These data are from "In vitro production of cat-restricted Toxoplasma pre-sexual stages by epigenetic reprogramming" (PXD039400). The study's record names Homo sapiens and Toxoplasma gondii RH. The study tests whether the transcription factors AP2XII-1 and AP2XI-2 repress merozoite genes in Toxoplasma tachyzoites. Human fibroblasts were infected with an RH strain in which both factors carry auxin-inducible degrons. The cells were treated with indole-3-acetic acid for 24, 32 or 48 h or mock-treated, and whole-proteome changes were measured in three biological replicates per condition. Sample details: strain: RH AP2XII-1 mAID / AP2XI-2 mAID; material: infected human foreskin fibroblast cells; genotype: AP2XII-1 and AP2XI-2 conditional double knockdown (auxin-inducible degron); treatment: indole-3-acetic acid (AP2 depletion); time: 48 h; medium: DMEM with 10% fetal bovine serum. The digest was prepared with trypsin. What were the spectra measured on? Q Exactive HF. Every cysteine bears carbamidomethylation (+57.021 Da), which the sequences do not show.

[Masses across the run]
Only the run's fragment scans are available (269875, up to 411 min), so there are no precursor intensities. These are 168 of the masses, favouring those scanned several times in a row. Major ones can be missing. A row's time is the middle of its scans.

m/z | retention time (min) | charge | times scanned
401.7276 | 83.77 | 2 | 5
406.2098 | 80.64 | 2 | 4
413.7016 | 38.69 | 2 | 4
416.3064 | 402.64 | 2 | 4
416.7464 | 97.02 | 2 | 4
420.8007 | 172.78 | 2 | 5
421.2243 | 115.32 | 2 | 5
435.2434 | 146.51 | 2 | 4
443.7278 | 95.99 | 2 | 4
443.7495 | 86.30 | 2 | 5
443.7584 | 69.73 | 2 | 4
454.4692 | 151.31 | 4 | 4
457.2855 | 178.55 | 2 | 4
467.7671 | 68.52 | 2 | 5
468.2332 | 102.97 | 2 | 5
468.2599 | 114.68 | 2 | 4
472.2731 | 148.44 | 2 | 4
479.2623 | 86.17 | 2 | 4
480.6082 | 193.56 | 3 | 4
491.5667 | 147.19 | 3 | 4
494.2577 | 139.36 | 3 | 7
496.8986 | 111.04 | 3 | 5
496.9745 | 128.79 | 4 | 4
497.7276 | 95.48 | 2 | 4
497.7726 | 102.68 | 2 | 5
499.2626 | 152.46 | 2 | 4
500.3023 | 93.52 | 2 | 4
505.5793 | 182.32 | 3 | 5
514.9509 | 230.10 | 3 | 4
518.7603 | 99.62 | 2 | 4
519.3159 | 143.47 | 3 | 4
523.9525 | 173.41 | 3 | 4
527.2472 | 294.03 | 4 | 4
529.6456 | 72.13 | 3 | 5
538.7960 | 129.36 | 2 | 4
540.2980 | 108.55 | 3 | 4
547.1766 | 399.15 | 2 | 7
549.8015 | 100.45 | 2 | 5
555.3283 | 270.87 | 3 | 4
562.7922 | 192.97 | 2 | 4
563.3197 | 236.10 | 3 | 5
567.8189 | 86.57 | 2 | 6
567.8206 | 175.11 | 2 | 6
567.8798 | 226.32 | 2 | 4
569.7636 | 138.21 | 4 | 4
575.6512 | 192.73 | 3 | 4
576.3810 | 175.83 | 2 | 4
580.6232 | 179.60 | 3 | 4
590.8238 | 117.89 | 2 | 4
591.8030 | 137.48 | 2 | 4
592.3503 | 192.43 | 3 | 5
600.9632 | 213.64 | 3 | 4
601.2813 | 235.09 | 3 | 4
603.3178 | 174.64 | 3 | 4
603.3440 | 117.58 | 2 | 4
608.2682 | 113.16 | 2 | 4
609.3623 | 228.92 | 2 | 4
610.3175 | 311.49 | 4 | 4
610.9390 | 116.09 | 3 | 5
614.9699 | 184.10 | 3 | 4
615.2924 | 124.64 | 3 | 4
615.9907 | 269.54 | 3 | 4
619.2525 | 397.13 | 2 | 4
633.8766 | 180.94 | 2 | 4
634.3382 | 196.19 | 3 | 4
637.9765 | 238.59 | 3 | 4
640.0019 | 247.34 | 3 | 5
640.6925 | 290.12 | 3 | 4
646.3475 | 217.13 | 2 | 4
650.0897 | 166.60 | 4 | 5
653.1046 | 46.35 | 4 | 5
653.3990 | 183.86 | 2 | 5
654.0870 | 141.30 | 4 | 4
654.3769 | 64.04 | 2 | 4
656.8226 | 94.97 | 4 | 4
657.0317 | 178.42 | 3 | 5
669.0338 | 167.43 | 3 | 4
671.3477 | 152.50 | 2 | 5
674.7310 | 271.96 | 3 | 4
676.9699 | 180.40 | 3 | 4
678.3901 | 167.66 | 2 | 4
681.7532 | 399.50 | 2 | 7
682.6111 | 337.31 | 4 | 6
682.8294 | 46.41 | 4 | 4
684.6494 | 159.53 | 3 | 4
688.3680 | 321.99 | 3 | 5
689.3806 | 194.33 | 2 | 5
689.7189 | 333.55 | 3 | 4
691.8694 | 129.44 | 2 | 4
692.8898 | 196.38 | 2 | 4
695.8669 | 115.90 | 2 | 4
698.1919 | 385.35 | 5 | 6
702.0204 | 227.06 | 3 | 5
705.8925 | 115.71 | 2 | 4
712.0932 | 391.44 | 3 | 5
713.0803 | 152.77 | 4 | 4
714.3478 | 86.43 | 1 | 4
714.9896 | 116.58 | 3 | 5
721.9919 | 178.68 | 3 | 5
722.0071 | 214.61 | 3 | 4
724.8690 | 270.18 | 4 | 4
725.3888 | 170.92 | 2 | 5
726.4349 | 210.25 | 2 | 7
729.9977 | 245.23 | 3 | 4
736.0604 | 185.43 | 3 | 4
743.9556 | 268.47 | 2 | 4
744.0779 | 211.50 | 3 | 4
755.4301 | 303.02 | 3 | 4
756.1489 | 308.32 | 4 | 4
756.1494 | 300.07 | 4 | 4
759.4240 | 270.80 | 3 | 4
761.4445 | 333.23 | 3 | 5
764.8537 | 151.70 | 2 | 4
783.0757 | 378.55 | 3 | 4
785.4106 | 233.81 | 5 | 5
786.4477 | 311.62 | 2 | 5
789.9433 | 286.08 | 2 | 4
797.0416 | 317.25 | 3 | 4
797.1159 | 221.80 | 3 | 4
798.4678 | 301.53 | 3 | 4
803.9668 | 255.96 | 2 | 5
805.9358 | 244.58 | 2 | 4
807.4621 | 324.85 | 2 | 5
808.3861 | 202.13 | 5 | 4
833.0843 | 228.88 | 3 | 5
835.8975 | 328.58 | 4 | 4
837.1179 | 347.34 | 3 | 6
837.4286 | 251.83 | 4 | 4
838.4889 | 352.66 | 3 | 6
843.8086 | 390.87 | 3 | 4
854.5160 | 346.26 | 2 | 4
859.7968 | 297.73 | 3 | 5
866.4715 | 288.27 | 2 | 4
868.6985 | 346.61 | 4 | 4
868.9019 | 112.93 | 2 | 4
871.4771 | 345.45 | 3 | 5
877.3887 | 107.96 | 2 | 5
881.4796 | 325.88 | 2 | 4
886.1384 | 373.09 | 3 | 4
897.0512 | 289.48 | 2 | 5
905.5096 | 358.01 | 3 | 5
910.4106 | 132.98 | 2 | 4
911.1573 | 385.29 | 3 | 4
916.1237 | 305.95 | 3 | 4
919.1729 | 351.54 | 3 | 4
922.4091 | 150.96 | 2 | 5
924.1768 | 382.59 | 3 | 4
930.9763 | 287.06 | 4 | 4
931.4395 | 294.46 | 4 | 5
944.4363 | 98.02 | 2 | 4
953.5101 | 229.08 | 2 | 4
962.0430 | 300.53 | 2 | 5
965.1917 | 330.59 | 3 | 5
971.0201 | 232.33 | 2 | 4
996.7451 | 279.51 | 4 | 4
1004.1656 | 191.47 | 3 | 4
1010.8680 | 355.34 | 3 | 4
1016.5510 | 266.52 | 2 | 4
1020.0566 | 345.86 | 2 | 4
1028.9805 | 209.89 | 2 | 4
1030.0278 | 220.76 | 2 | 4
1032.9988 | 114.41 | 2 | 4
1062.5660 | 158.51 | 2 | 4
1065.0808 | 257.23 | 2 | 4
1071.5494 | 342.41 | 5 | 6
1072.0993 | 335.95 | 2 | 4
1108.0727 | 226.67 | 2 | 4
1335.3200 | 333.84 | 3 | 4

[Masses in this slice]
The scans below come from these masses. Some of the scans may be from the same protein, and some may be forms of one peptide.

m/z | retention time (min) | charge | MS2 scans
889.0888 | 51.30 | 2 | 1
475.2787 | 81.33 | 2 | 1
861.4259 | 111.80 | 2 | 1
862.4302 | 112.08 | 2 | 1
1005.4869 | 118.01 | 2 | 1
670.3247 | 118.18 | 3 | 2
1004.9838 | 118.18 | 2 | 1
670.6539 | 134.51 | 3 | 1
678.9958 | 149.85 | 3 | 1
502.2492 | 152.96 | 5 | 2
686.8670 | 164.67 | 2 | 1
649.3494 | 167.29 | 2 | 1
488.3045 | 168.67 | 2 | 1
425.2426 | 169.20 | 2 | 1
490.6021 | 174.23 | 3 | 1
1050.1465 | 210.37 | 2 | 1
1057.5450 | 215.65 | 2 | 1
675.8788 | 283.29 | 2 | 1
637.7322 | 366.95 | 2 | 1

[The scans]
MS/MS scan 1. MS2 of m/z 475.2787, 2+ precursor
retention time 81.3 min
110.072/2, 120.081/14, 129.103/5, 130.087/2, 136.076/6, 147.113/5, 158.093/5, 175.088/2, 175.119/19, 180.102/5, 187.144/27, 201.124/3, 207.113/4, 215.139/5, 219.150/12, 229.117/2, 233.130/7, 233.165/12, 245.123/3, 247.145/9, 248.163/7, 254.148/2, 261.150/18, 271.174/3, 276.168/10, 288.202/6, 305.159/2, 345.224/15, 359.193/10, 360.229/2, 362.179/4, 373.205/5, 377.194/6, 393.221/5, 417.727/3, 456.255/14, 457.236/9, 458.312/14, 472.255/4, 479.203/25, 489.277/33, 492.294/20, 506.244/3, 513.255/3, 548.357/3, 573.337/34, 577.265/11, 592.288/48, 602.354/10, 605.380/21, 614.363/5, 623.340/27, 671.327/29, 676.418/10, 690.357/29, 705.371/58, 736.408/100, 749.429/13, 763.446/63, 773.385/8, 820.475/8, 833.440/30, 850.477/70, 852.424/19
Peaks accounted for:
- y8, 850.48
- y7, 763.45
- y8-NH3, 833.44
- y5, 605.38
- y4, 492.29
- y1, 175.12
- imm F, 120.08
- internal SSAL, 359.19
- y6, 676.42
- y1-NH3, 158.09
- y3, 393.22
- y2-NH3, 305.16
Putative IDs:
- VSSALVAFR, probability 99%
Protein: HECT-type E3 ubiquitin transferase (BN1205_050260, A0A0F7UT05, Toxoplasma gondii)

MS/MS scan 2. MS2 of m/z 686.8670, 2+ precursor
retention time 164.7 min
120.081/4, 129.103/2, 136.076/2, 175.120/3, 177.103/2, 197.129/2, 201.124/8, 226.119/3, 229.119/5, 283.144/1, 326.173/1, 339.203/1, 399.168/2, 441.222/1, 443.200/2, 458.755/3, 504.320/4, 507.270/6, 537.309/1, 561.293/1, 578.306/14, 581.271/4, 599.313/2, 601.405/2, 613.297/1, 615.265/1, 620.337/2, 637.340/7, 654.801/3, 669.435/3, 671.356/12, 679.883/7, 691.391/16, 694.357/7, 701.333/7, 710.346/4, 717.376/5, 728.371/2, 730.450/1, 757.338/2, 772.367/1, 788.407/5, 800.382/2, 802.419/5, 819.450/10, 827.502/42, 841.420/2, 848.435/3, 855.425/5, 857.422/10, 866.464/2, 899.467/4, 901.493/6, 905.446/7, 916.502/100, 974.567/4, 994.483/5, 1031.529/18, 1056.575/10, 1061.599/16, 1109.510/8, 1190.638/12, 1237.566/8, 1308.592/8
Peaks accounted for:
- y8, 916.50
- y9, 1031.53
- y6, 691.39
- y5, 578.31
- y7, 819.45
- a2, 201.12
- y4, 507.27
- y7-NH3, 802.42
- b2, 229.12
- imm F, 120.08
- y8++, 458.76
- y1, 175.12
- internal PQ, 226.12
- b8, 866.46
- internal PQL, 339.20
- internal LDP, 326.17
Putative IDs:
- DLLDPQLAAFNR, probability 99%
Protein: HECT-type E3 ubiquitin transferase (BN1205_050260, A0A0F7UT05, Toxoplasma gondii)

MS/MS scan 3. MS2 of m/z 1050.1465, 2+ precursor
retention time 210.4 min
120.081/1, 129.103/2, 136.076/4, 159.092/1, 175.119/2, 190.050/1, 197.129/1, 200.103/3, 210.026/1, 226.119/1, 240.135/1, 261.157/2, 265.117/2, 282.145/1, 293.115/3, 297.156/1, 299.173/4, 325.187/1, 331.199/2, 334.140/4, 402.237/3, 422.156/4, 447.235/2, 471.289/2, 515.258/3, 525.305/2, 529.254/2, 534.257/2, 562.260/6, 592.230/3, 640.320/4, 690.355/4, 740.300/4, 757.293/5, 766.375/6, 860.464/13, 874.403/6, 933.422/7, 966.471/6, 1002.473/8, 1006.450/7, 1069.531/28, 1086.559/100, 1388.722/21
Peaks accounted for: nothing assigned
Putative IDs: no confident match

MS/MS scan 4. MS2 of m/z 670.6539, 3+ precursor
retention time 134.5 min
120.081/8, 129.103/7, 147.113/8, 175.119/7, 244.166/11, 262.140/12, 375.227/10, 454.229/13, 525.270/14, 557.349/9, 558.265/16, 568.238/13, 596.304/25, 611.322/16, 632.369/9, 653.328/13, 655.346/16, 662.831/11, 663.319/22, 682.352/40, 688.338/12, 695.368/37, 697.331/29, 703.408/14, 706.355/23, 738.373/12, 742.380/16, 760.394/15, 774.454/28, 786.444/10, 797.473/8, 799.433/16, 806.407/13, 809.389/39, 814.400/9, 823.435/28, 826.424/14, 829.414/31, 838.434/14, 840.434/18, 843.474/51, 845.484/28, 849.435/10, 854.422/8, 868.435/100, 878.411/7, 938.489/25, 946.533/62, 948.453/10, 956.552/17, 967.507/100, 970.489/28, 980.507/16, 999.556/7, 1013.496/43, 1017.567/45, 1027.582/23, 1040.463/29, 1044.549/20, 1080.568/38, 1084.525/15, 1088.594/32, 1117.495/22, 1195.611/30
Peaks accounted for:
- b7, 809.39
- y7, 695.37
- b9, 1040.46
- y8, 823.44
- y9, 970.49
- y6, 596.30
- b6-H2O, 663.32
- y5, 525.27
- y4, 454.23
- y8-NH3, 806.41
- b5, 568.24
- imm F, 120.08
- y1, 147.11
- y1-H2O, 129.10
Putative IDs:
- LHN[Deamidated]DSIQCAFQVAAYGSK, probability 90%
Protein: SAG-related sequence SRS48Q (TGRH88_038600, A0A7J6JXL6, Toxoplasma gondii)

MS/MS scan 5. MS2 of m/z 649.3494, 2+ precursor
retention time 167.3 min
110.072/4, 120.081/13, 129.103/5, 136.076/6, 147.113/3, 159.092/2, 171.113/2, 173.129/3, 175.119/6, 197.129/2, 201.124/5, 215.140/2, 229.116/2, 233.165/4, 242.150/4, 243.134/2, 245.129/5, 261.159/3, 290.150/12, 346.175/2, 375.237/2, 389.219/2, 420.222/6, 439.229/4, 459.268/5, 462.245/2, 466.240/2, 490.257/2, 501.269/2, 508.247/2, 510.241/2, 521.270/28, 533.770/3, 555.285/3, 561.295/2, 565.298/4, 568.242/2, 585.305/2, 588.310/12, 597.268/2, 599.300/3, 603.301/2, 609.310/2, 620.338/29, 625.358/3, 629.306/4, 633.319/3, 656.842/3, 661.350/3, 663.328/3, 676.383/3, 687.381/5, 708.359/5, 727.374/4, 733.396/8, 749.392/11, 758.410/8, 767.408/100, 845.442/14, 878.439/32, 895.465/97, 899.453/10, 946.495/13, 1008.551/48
Peaks accounted for:
- y7, 767.41
- y8, 895.47
- y9, 1008.55
- y8-NH3, 878.44
- y6, 620.34
- y5, 521.27
- imm F, 120.08
- b3, 290.15
- y7-H2O, 749.39
- y4, 420.22
- y1, 175.12
- internal VT, 201.12
- internal FL-CO, 233.17
- internal LQ, 242.15
- y8-H2O++, 439.23
- internal FL, 261.16
- internal VT-CO, 173.13
- y3-NH3, 346.18
- internal FLQ, 389.22
Putative IDs:
- AAFLQFVTGTSR, probability 99%
Protein: HECT-type E3 ubiquitin transferase (BN1205_050260, A0A0F7UT05, Toxoplasma gondii)

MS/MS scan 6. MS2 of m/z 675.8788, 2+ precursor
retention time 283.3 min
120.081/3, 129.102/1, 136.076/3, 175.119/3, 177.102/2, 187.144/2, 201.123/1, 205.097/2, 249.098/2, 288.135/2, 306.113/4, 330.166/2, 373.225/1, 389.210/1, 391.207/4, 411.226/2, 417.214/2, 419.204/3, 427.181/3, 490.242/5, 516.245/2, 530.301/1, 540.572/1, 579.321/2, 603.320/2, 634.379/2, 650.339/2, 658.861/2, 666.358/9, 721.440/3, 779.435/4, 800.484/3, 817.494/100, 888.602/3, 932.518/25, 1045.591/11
Peaks accounted for:
- y7, 817.49
- y8, 932.52
- y1, 175.12
- imm F, 120.08
- b3-H2O, 288.14
- b5-H2O, 516.25
- internal PTAF, 417.21
- a2, 177.10
- b2, 205.10
- internal TLD, 330.17
- internal PTAFL, 530.30
Putative IDs:
- GFTLDPTAFLLR, probability 90%
Protein: Uncharacterized protein (TGRH88_077480, A0A7J6K5Y6, Toxoplasma gondii)

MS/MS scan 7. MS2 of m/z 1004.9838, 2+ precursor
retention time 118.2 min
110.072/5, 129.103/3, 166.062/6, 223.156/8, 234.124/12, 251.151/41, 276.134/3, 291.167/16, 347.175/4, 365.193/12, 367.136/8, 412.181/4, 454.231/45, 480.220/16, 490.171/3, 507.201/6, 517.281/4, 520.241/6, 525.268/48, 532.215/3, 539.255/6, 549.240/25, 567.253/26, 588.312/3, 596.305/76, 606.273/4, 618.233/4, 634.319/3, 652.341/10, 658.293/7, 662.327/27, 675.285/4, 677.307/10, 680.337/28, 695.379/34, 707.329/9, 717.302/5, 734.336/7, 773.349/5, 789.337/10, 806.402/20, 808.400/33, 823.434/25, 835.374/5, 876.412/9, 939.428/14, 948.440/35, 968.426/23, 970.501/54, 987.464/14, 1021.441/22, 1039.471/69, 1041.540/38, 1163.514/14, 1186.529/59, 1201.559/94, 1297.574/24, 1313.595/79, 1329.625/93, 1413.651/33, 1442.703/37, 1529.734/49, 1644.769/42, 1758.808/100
Relative to scan 4, the neutral mass is about 0.99 Da lighter. Recurring here: scan 4's y4, y5, y6, y7, y8 and y9. Shifted by that mass: scan 4's b5 to 567.25, b7 to 808.40, b9 to 1039.47.
Peaks accounted for:
- y16, 1758.81
- y11, 1201.56
- y12, 1329.63
- y6, 596.31
- b9, 1039.47
- b10, 1186.53
- y9, 970.50
- y14, 1529.73
- y5, 525.27
- y4, 454.23
- y15, 1644.77
- b2, 251.15
- y10, 1041.54
- y13, 1442.70
- y17++, 948.44
- y7, 695.38
- b12, 1413.65
- b7, 808.40
- b6, 680.34
- b6-H2O, 662.33
- b5, 567.25
- y8, 823.43
- b5-H2O, 549.24
- b11-NH3, 1297.57
- b8, 968.43
- b9-H2O, 1021.44
- y8-NH3, 806.40
- y3, 291.17
- b4, 480.22
- y17-H2O++, 939.43
- b3, 365.19
- a6, 652.34
- b12++, 707.33
- internal HND, 367.14
- a2, 223.16
- b13-NH3++, 734.34
- a5, 539.26
- internal QCAF, 507.20
- b9++, 520.24
- imm H, 110.07
- internal FQ, 276.13
- y1-H2O, 129.10
Putative IDs:
- LHNDSIQCAFQVAAYGSK, probability 99%
Protein: SAG-related sequence SRS48Q (TGRH88_038600, A0A7J6JXL6, Toxoplasma gondii)

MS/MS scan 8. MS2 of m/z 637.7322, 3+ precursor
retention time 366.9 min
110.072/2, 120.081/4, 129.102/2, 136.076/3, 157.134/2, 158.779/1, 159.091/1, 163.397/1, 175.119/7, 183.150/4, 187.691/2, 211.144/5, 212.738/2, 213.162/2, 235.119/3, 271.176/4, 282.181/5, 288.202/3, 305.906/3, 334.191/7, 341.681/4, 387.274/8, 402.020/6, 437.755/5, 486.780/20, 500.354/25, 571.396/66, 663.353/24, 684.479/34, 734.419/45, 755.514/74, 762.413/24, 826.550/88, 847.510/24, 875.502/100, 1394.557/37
Peaks accounted for:
- b8, 875.50
- y8, 826.55
- y7, 755.51
- y5, 571.40
- a7, 734.42
- y6, 684.48
- y4, 500.35
- a8, 847.51
- b7, 762.41
- b9++, 486.78
- y3, 387.27
- internal VPH, 334.19
- y1, 175.12
- internal PLA, 282.18
- internal LP, 211.14
- y2-NH3, 271.18
- internal LP-CO, 183.15
- y2, 288.20
- internal PH, 235.12
- b2, 213.16
- imm H, 110.07
Putative IDs:
- LVPHVSELPLAALAIVLR, probability 99%
Protein: Uncharacterized protein (TGRH88_077480, A0A7J6K5Y6, Toxoplasma gondii)

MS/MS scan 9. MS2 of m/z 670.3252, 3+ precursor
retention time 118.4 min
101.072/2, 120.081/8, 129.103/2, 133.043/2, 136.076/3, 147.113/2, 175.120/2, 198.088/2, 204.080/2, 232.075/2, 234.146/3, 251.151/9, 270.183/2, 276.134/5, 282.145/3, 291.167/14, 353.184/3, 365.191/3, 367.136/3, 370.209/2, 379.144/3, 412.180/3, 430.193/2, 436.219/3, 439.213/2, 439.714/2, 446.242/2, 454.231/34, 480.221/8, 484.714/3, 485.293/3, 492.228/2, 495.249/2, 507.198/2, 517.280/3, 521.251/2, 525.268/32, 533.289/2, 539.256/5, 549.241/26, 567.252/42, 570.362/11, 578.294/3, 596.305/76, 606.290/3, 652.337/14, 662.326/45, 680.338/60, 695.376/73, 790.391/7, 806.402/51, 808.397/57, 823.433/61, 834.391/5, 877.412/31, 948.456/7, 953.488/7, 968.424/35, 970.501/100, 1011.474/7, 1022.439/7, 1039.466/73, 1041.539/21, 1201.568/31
Same neutral mass as scan 7, at another charge and at about the same time. Recurring here: that scan's y4, y5, y6, y7, y8, y9, y10 and y11.
Peaks accounted for:
- y9, 970.50
- y6, 596.31
- y7, 695.38
- b9, 1039.47
- y8, 823.43
- b6, 680.34
- b7, 808.40
- y8-NH3, 806.40
- b6-H2O, 662.33
- b5, 567.25
- b8, 968.42
- y4, 454.23
- y5, 525.27
- y11, 1201.57
- b5-H2O, 549.24
- y10, 1041.54
- y3, 291.17
- b2, 251.15
- imm F, 120.08
- b4, 480.22
- b9-NH3, 1022.44
- a9, 1011.47
- b7-H2O, 790.39
- internal FQ, 276.13
- a5, 539.26
- b8++, 484.71
- y2, 234.15
- b3, 365.19
- internal HND, 367.14
- y4-H2O, 436.22
- internal CAF, 379.14
- y6-H2O, 578.29
- imm Y, 136.08
- internal CA-CO, 204.08
- imm C(cam), 133.04
- internal AFQV, 446.24
- internal CA, 232.08
- y1-H2O, 129.10
- internal QVAA, 370.21
- y1, 147.11
- internal NDSI, 430.19
- imm Q, 101.07
Putative IDs:
- LHNDSIQCAFQVAAYGSK, probability 99%
Protein: SAG-related sequence SRS48Q (TGRH88_038600, A0A7J6JXL6, Toxoplasma gondii)

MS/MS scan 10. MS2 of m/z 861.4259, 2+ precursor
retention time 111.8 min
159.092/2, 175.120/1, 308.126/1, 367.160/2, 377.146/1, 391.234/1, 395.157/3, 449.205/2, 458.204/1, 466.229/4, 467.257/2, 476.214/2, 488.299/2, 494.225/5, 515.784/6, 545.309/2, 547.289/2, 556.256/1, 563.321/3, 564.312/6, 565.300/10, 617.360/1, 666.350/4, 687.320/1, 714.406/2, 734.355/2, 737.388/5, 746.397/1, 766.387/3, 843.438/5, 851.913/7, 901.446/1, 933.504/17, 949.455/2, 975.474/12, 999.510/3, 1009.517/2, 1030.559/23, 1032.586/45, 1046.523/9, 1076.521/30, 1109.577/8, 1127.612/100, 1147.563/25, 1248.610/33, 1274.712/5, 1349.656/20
Peaks accounted for:
- y11, 1248.61
- y9, 1076.52
- y10, 1147.56
- y12, 1349.66
- y8, 975.47
- internal SWTT, 476.21
- imm W, 159.09
- y6, 746.40
- y1, 175.12
- y5, 617.36
Putative IDs:
- VSWTTATDNEELLSR, probability 99%
Protein: SAG-related sequence SRS55F (TGRH88_049010, A0A7J6JXA6, Toxoplasma gondii)
Likely also present: VSSGYVPPPVATPFSSK (2+, m/z 860.45): b5 494.23, y5 565.30, y6 666.35, y7 737.39, y9 933.50, y10 1030.56, y11 1127.61

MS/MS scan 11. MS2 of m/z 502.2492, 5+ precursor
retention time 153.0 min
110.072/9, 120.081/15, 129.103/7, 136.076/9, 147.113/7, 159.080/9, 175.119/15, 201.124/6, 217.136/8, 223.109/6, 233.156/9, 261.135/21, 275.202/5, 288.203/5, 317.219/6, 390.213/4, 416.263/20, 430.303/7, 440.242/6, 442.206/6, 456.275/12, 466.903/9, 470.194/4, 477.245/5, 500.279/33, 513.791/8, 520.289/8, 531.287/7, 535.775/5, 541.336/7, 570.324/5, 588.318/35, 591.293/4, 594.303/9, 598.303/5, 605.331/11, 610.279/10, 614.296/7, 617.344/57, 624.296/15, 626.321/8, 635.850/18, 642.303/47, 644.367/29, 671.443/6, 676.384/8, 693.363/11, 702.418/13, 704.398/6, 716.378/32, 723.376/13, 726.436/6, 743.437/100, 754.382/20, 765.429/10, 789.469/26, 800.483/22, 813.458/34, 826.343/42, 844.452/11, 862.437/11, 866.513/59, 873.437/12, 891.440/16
Peaks accounted for:
- b7, 826.34
- imm F, 120.08
- y6, 844.45
- y4, 594.30
- imm H, 110.07
- imm Y, 136.08
- y1-H2O, 129.10
- y1, 147.11
- y8++, 535.78
Putative IDs:
- SEFNHPNPLSSINPEHLHYFK, probability 90%
Protein: HECT-type E3 ubiquitin transferase (BN1205_050260, A0A0F7UT05, Toxoplasma gondii)

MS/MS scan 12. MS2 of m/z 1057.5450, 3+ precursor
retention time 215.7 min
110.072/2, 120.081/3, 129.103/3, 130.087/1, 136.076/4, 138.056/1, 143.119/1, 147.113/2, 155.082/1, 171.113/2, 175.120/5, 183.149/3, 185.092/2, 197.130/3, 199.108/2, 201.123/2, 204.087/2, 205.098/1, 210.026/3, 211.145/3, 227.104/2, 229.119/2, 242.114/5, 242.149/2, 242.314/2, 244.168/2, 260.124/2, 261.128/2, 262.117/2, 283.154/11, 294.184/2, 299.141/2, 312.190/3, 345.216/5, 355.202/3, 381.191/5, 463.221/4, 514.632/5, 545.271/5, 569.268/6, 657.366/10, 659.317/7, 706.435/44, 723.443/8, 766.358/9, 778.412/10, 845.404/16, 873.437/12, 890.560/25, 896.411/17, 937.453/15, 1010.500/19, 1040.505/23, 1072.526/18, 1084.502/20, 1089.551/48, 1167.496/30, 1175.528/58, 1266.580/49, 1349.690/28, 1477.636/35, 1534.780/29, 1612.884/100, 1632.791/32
Peaks accounted for: nothing assigned
Putative IDs: not identified

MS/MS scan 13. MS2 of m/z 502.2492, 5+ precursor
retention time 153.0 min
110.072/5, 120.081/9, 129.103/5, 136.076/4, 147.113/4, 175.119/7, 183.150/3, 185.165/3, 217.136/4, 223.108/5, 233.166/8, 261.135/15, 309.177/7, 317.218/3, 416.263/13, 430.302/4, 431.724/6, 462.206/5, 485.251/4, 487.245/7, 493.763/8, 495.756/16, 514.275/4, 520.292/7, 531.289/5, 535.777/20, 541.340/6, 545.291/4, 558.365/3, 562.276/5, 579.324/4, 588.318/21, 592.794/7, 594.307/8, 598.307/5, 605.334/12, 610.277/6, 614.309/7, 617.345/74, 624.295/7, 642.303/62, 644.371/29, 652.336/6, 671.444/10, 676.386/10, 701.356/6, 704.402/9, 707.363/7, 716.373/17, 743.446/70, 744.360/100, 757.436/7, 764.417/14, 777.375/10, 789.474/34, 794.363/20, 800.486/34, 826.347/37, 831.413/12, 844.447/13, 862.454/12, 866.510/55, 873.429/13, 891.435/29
Same precursor as scan 11 and at about the same time. The peaks in common include scan 11's b7, y1, y4, y6 and y8++.
Peaks accounted for:
- b7, 826.35
- y8++, 535.78
- y6, 844.45
- imm F, 120.08
- y4, 594.31
- y7++, 487.25
- y9++, 592.79
- imm H, 110.07
- b8++, 462.21
- y1-H2O, 129.10
- imm Y, 136.08
- y1, 147.11
Putative IDs:
- SEFNHPNPLSSINPEHLHYFK, probability 90%
Protein: HECT-type E3 ubiquitin transferase (BN1205_050260, A0A0F7UT05, Toxoplasma gondii)

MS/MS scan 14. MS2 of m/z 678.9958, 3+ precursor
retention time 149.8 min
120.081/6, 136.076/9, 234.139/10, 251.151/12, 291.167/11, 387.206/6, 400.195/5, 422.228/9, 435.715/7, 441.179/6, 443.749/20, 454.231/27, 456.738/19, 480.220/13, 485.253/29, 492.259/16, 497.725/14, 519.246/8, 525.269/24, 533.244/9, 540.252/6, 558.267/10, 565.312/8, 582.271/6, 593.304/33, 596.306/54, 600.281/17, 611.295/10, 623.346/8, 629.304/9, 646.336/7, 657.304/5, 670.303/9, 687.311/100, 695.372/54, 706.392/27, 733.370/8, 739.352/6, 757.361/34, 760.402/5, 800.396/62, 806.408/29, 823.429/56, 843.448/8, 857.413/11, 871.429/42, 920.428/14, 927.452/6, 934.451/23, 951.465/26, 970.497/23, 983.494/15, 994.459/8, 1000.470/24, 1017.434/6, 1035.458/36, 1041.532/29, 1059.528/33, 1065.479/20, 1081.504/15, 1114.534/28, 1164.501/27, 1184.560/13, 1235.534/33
Peaks accounted for: nothing assigned
Putative IDs: no reliable match

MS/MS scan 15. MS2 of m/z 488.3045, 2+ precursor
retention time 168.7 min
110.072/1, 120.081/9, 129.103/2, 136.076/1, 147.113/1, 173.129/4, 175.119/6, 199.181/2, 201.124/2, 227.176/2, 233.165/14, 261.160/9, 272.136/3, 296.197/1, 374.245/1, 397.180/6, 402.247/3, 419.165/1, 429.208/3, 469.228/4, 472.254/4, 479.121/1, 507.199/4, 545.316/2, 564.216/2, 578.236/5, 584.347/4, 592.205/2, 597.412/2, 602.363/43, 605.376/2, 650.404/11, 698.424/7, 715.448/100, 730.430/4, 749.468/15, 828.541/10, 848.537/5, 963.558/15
Peaks accounted for:
- y6, 715.45
- y5, 602.36
- a2, 233.17
- y7, 828.54
- b2, 261.16
- imm F, 120.08
- y6-NH3, 698.42
- y1, 175.12
- internal LS-CO, 173.13
- y4-NH3, 472.25
- y3, 402.25
- y2-NH3, 272.14
- internal LL-CO, 199.18
- internal LS, 201.12
- internal LL, 227.18
- b3, 374.25
Putative IDs:
- FLLLSINR, probability 99%
Protein: Alpha-1,3/1,6-mannosyltransferase ALG2 (ALG2, Q9H553, Homo sapiens)

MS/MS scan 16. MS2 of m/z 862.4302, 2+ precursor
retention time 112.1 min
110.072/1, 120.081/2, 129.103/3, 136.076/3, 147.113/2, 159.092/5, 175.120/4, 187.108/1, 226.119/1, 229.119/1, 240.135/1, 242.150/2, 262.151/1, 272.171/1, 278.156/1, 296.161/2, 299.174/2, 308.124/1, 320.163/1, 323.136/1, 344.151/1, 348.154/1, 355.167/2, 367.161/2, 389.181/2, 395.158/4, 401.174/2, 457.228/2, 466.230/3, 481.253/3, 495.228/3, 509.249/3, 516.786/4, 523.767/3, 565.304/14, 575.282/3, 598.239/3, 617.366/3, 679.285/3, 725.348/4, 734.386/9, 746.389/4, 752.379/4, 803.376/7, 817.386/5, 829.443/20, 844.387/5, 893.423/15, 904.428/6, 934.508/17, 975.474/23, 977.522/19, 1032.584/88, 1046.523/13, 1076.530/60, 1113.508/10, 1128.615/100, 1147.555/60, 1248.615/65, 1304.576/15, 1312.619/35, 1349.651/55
Peaks accounted for:
- y11, 1248.62
- y9, 1076.53
- y10, 1147.56
- y12, 1349.65
- y8, 975.47
- y14-NH3++, 803.38
- b8-H2O, 844.39
- imm W, 159.09
- y1, 175.12
- y5, 617.37
- b5, 575.28
- internal WTT, 389.18
- y2, 262.15
- b2, 187.11
Putative IDs:
- VSWTTATDNEELLSR with an M+2 precursor, probability 99%
Protein: SAG-related sequence SRS55F (TGRH88_049010, A0A7J6JXA6, Toxoplasma gondii)

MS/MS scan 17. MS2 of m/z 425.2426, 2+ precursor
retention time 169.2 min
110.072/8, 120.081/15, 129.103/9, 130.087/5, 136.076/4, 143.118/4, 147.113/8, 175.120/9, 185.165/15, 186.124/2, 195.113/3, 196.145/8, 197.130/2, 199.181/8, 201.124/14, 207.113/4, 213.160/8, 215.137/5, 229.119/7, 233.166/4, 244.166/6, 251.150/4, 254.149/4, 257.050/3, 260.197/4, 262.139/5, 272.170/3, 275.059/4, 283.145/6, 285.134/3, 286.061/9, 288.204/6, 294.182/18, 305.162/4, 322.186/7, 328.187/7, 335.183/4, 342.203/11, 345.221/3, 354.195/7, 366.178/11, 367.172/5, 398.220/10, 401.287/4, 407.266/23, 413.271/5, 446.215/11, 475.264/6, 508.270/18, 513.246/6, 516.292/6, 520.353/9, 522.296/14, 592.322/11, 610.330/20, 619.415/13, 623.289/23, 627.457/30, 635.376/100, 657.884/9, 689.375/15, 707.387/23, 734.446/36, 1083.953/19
Peaks accounted for:
- y5, 635.38
- y6, 734.45
- y3, 407.27
- y2, 294.18
- imm F, 120.08
- internal DLL, 342.20
- y1-H2O, 129.10
- y4, 520.35
- y1, 147.11
- internal VDL, 328.19
- y1-NH3, 130.09
Putative IDs:
- DVDLLFK, probability 95%
Protein: EF hand domain-containing protein (TGVEG_223520, V4YW85, Toxoplasma gondii)

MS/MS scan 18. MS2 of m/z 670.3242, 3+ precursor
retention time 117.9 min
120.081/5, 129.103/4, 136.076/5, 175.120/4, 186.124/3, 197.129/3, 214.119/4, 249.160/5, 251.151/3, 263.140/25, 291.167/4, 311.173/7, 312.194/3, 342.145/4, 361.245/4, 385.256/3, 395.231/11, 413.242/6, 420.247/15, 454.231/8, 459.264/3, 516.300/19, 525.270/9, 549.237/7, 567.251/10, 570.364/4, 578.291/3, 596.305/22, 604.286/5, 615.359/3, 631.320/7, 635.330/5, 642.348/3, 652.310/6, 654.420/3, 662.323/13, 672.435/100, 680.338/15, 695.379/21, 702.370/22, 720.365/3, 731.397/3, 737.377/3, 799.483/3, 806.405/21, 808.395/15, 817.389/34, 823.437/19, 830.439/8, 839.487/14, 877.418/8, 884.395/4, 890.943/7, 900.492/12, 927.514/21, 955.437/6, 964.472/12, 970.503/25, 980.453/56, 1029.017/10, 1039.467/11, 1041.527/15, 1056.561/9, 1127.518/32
Same neutral mass as scan 7, at another charge and at about the same time. Shared peaks include that scan's y3, y4, y5, y6, y7, y8, y9 and y10.
Peaks accounted for:
- y9, 970.50
- y5++, 263.14
- y6, 596.31
- y7, 695.38
- y8-NH3, 806.41
- y8, 823.44
- b6, 680.34
- y10, 1041.53
- b7, 808.40
- b6-H2O, 662.32
- b9, 1039.47
- b5, 567.25
- y5, 525.27
- y4, 454.23
- b5-H2O, 549.24
- imm Y, 136.08
- imm F, 120.08
- y3, 291.17
- y1-H2O, 129.10
- b2, 251.15
- y6-H2O, 578.29
Putative IDs:
- LHNDSIQCAFQVAAYGSK, probability 99%
Protein: SAG-related sequence SRS48Q (TGRH88_038600, A0A7J6JXL6, Toxoplasma gondii)

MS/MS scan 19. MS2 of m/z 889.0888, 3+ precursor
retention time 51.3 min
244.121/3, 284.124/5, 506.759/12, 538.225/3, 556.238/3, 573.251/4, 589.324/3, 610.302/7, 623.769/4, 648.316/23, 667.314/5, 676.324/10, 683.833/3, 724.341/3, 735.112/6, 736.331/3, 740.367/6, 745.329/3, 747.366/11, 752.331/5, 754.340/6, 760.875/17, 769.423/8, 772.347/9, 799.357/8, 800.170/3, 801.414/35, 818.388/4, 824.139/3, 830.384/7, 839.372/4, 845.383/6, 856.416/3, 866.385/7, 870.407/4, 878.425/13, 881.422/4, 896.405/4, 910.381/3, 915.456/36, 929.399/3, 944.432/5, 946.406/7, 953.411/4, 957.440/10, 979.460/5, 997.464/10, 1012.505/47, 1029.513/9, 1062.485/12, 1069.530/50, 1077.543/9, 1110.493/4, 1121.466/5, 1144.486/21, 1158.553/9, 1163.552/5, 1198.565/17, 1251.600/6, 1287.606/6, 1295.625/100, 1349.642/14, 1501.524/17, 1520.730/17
Peaks accounted for:
- y13, 1295.63
- y11, 1069.53
- y10, 1012.51
- y9, 915.46
- y13++, 648.32
- y12, 1198.57
- y16, 1520.73
- y16++, 760.88
- y14-NH3, 1349.64
- y10++, 506.76
- y7, 747.37
- y6, 676.32
- b11, 946.41
- b3-H2O, 284.12
- y8, 818.39
- y14++, 683.83
Putative IDs:
- ETAAPGSSSSAPTPGAPEGPPAASTSPER with an M+1 precursor, probability 90%
Protein: HECT-type E3 ubiquitin transferase (BN1205_050260, A0A0F7UT05, Toxoplasma gondii)

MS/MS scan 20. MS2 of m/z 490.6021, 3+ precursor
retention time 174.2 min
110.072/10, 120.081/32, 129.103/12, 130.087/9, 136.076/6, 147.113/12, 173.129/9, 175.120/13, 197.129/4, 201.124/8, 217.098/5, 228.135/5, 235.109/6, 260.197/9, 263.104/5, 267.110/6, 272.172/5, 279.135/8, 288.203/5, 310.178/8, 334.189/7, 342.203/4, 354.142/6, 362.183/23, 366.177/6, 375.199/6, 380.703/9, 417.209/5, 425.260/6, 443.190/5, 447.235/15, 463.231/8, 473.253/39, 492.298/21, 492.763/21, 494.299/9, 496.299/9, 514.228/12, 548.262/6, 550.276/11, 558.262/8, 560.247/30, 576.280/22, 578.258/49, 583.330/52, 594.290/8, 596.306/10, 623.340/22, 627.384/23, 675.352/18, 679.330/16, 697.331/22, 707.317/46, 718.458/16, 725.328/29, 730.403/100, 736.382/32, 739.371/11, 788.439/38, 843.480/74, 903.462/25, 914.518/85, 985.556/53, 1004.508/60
Peaks accounted for:
- y6, 730.40
- y8, 914.52
- y7, 843.48
- y9, 985.56
- y5, 583.33
- imm F, 120.08
- y1, 175.12
- imm H, 110.07
- y4, 496.30
- y3, 425.26
- b3, 228.14
Putative IDs:
- IGGADAAALFSALHR, probability 99%
Protein: Uncharacterized protein (TGRH88_077480, A0A7J6K5Y6, Toxoplasma gondii)

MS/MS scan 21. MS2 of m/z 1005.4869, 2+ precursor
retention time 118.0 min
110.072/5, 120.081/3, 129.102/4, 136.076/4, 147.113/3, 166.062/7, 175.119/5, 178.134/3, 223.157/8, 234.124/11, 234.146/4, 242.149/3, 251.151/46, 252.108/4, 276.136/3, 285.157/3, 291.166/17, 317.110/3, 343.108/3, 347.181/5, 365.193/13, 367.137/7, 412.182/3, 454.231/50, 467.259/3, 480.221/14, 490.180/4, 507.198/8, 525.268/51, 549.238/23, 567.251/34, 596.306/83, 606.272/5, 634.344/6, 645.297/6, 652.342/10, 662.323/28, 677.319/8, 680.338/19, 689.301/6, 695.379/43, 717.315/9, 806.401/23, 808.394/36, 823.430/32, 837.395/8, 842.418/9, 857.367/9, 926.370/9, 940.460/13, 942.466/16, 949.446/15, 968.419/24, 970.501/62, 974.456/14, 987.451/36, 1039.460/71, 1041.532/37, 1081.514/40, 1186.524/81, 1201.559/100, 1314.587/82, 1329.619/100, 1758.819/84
Peaks accounted for:
- y11, 1201.56
- y12, 1329.62
- y16, 1758.82
- y6, 596.31
- b11, 1314.59
- b10, 1186.52
- b9, 1039.46
- y9, 970.50
- y5, 525.27
- y4, 454.23
- b2, 251.15
- y7, 695.38
- y10, 1041.53
- b7, 808.39
- b5, 567.25
- y8, 823.43
- b6-H2O, 662.32
- b8, 968.42
- b5-H2O, 549.24
- y8-NH3, 806.40
- b6, 680.34
- y3, 291.17
- b4, 480.22
- b3, 365.19
- a6, 652.34
- a2, 223.16
- internal HND, 367.14
- b3-H2O, 347.18
- imm H, 110.07
- y2, 234.15
- internal HN, 252.11
- y1-H2O, 129.10
- imm Y, 136.08
- internal NDS, 317.11
- internal FQ, 276.14
- internal IQ, 242.15
- y1, 147.11
- imm F, 120.08
Putative IDs:
- LHNDSIQCAFQVAAYGSK with an M+1 precursor, probability 99%
Protein: SAG-related sequence SRS48Q (TGRH88_038600, A0A7J6JXL6, Toxoplasma gondii)

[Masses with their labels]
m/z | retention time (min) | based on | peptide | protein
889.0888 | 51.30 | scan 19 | ETAAPGSSSSAPTPGAPEGPPAASTSPER with an M+1 precursor | HECT-type E3 ubiquitin transferase (A0A0F7UT05)
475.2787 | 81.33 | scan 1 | VSSALVAFR | HECT-type E3 ubiquitin transferase (A0A0F7UT05)
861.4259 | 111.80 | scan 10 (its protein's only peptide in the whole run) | VSWTTATDNEELLSR | SAG-related sequence SRS55F (A0A7J6JXA6) (rests on one peptide)
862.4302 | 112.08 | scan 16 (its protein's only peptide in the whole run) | VSWTTATDNEELLSR with an M+2 precursor | SAG-related sequence SRS55F (A0A7J6JXA6) (rests on one peptide)
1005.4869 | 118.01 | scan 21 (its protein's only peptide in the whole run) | LHNDSIQCAFQVAAYGSK with an M+1 precursor | SAG-related sequence SRS48Q (A0A7J6JXL6) (rests on one peptide)
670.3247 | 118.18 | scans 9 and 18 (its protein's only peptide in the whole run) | LHNDSIQCAFQVAAYGSK | SAG-related sequence SRS48Q (A0A7J6JXL6) (rests on one peptide)
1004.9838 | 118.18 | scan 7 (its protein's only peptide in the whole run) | LHNDSIQCAFQVAAYGSK | SAG-related sequence SRS48Q (A0A7J6JXL6) (rests on one peptide)
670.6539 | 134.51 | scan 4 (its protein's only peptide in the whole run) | LHN[Deamidated]DSIQCAFQVAAYGSK | SAG-related sequence SRS48Q (A0A7J6JXL6) (rests on one peptide)
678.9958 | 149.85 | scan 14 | unassigned | -
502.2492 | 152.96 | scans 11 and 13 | SEFNHPNPLSSINPEHLHYFK | HECT-type E3 ubiquitin transferase (A0A0F7UT05)
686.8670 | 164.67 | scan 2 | DLLDPQLAAFNR | HECT-type E3 ubiquitin transferase (A0A0F7UT05)
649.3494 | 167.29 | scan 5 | AAFLQFVTGTSR | HECT-type E3 ubiquitin transferase (A0A0F7UT05)
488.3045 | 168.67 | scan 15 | FLLLSINR | ALG2
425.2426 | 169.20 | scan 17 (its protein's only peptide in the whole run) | DVDLLFK | EF hand domain-containing protein (V4YW85) (rests on one peptide)
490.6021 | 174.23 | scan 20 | IGGADAAALFSALHR | Uncharacterized protein (A0A7J6K5Y6)
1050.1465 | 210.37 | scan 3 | unassigned | -
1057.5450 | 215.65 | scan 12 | unassigned | -
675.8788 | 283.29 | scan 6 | GFTLDPTAFLLR | Uncharacterized protein (A0A7J6K5Y6)
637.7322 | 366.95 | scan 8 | LVPHVSELPLAALAIVLR | Uncharacterized protein (A0A7J6K5Y6)

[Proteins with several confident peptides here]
- Scans 1, 2, 5, 11, 13 and 19: 5 peptides of HECT-type E3 ubiquitin transferase (BN1205_050260, A0A0F7UT05, Toxoplasma gondii). These scans cover residues 7316-7327, 7385-7413, 7476-7484, 7858-7878 and 8064-8075 of its 8143 residues.
- Scans 6, 8 and 20: 3 peptides of Uncharacterized protein (TGRH88_077480, A0A7J6K5Y6, Toxoplasma gondii). These scans cover residues 546-563, 714-725 and 1044-1058 of its 1175 residues.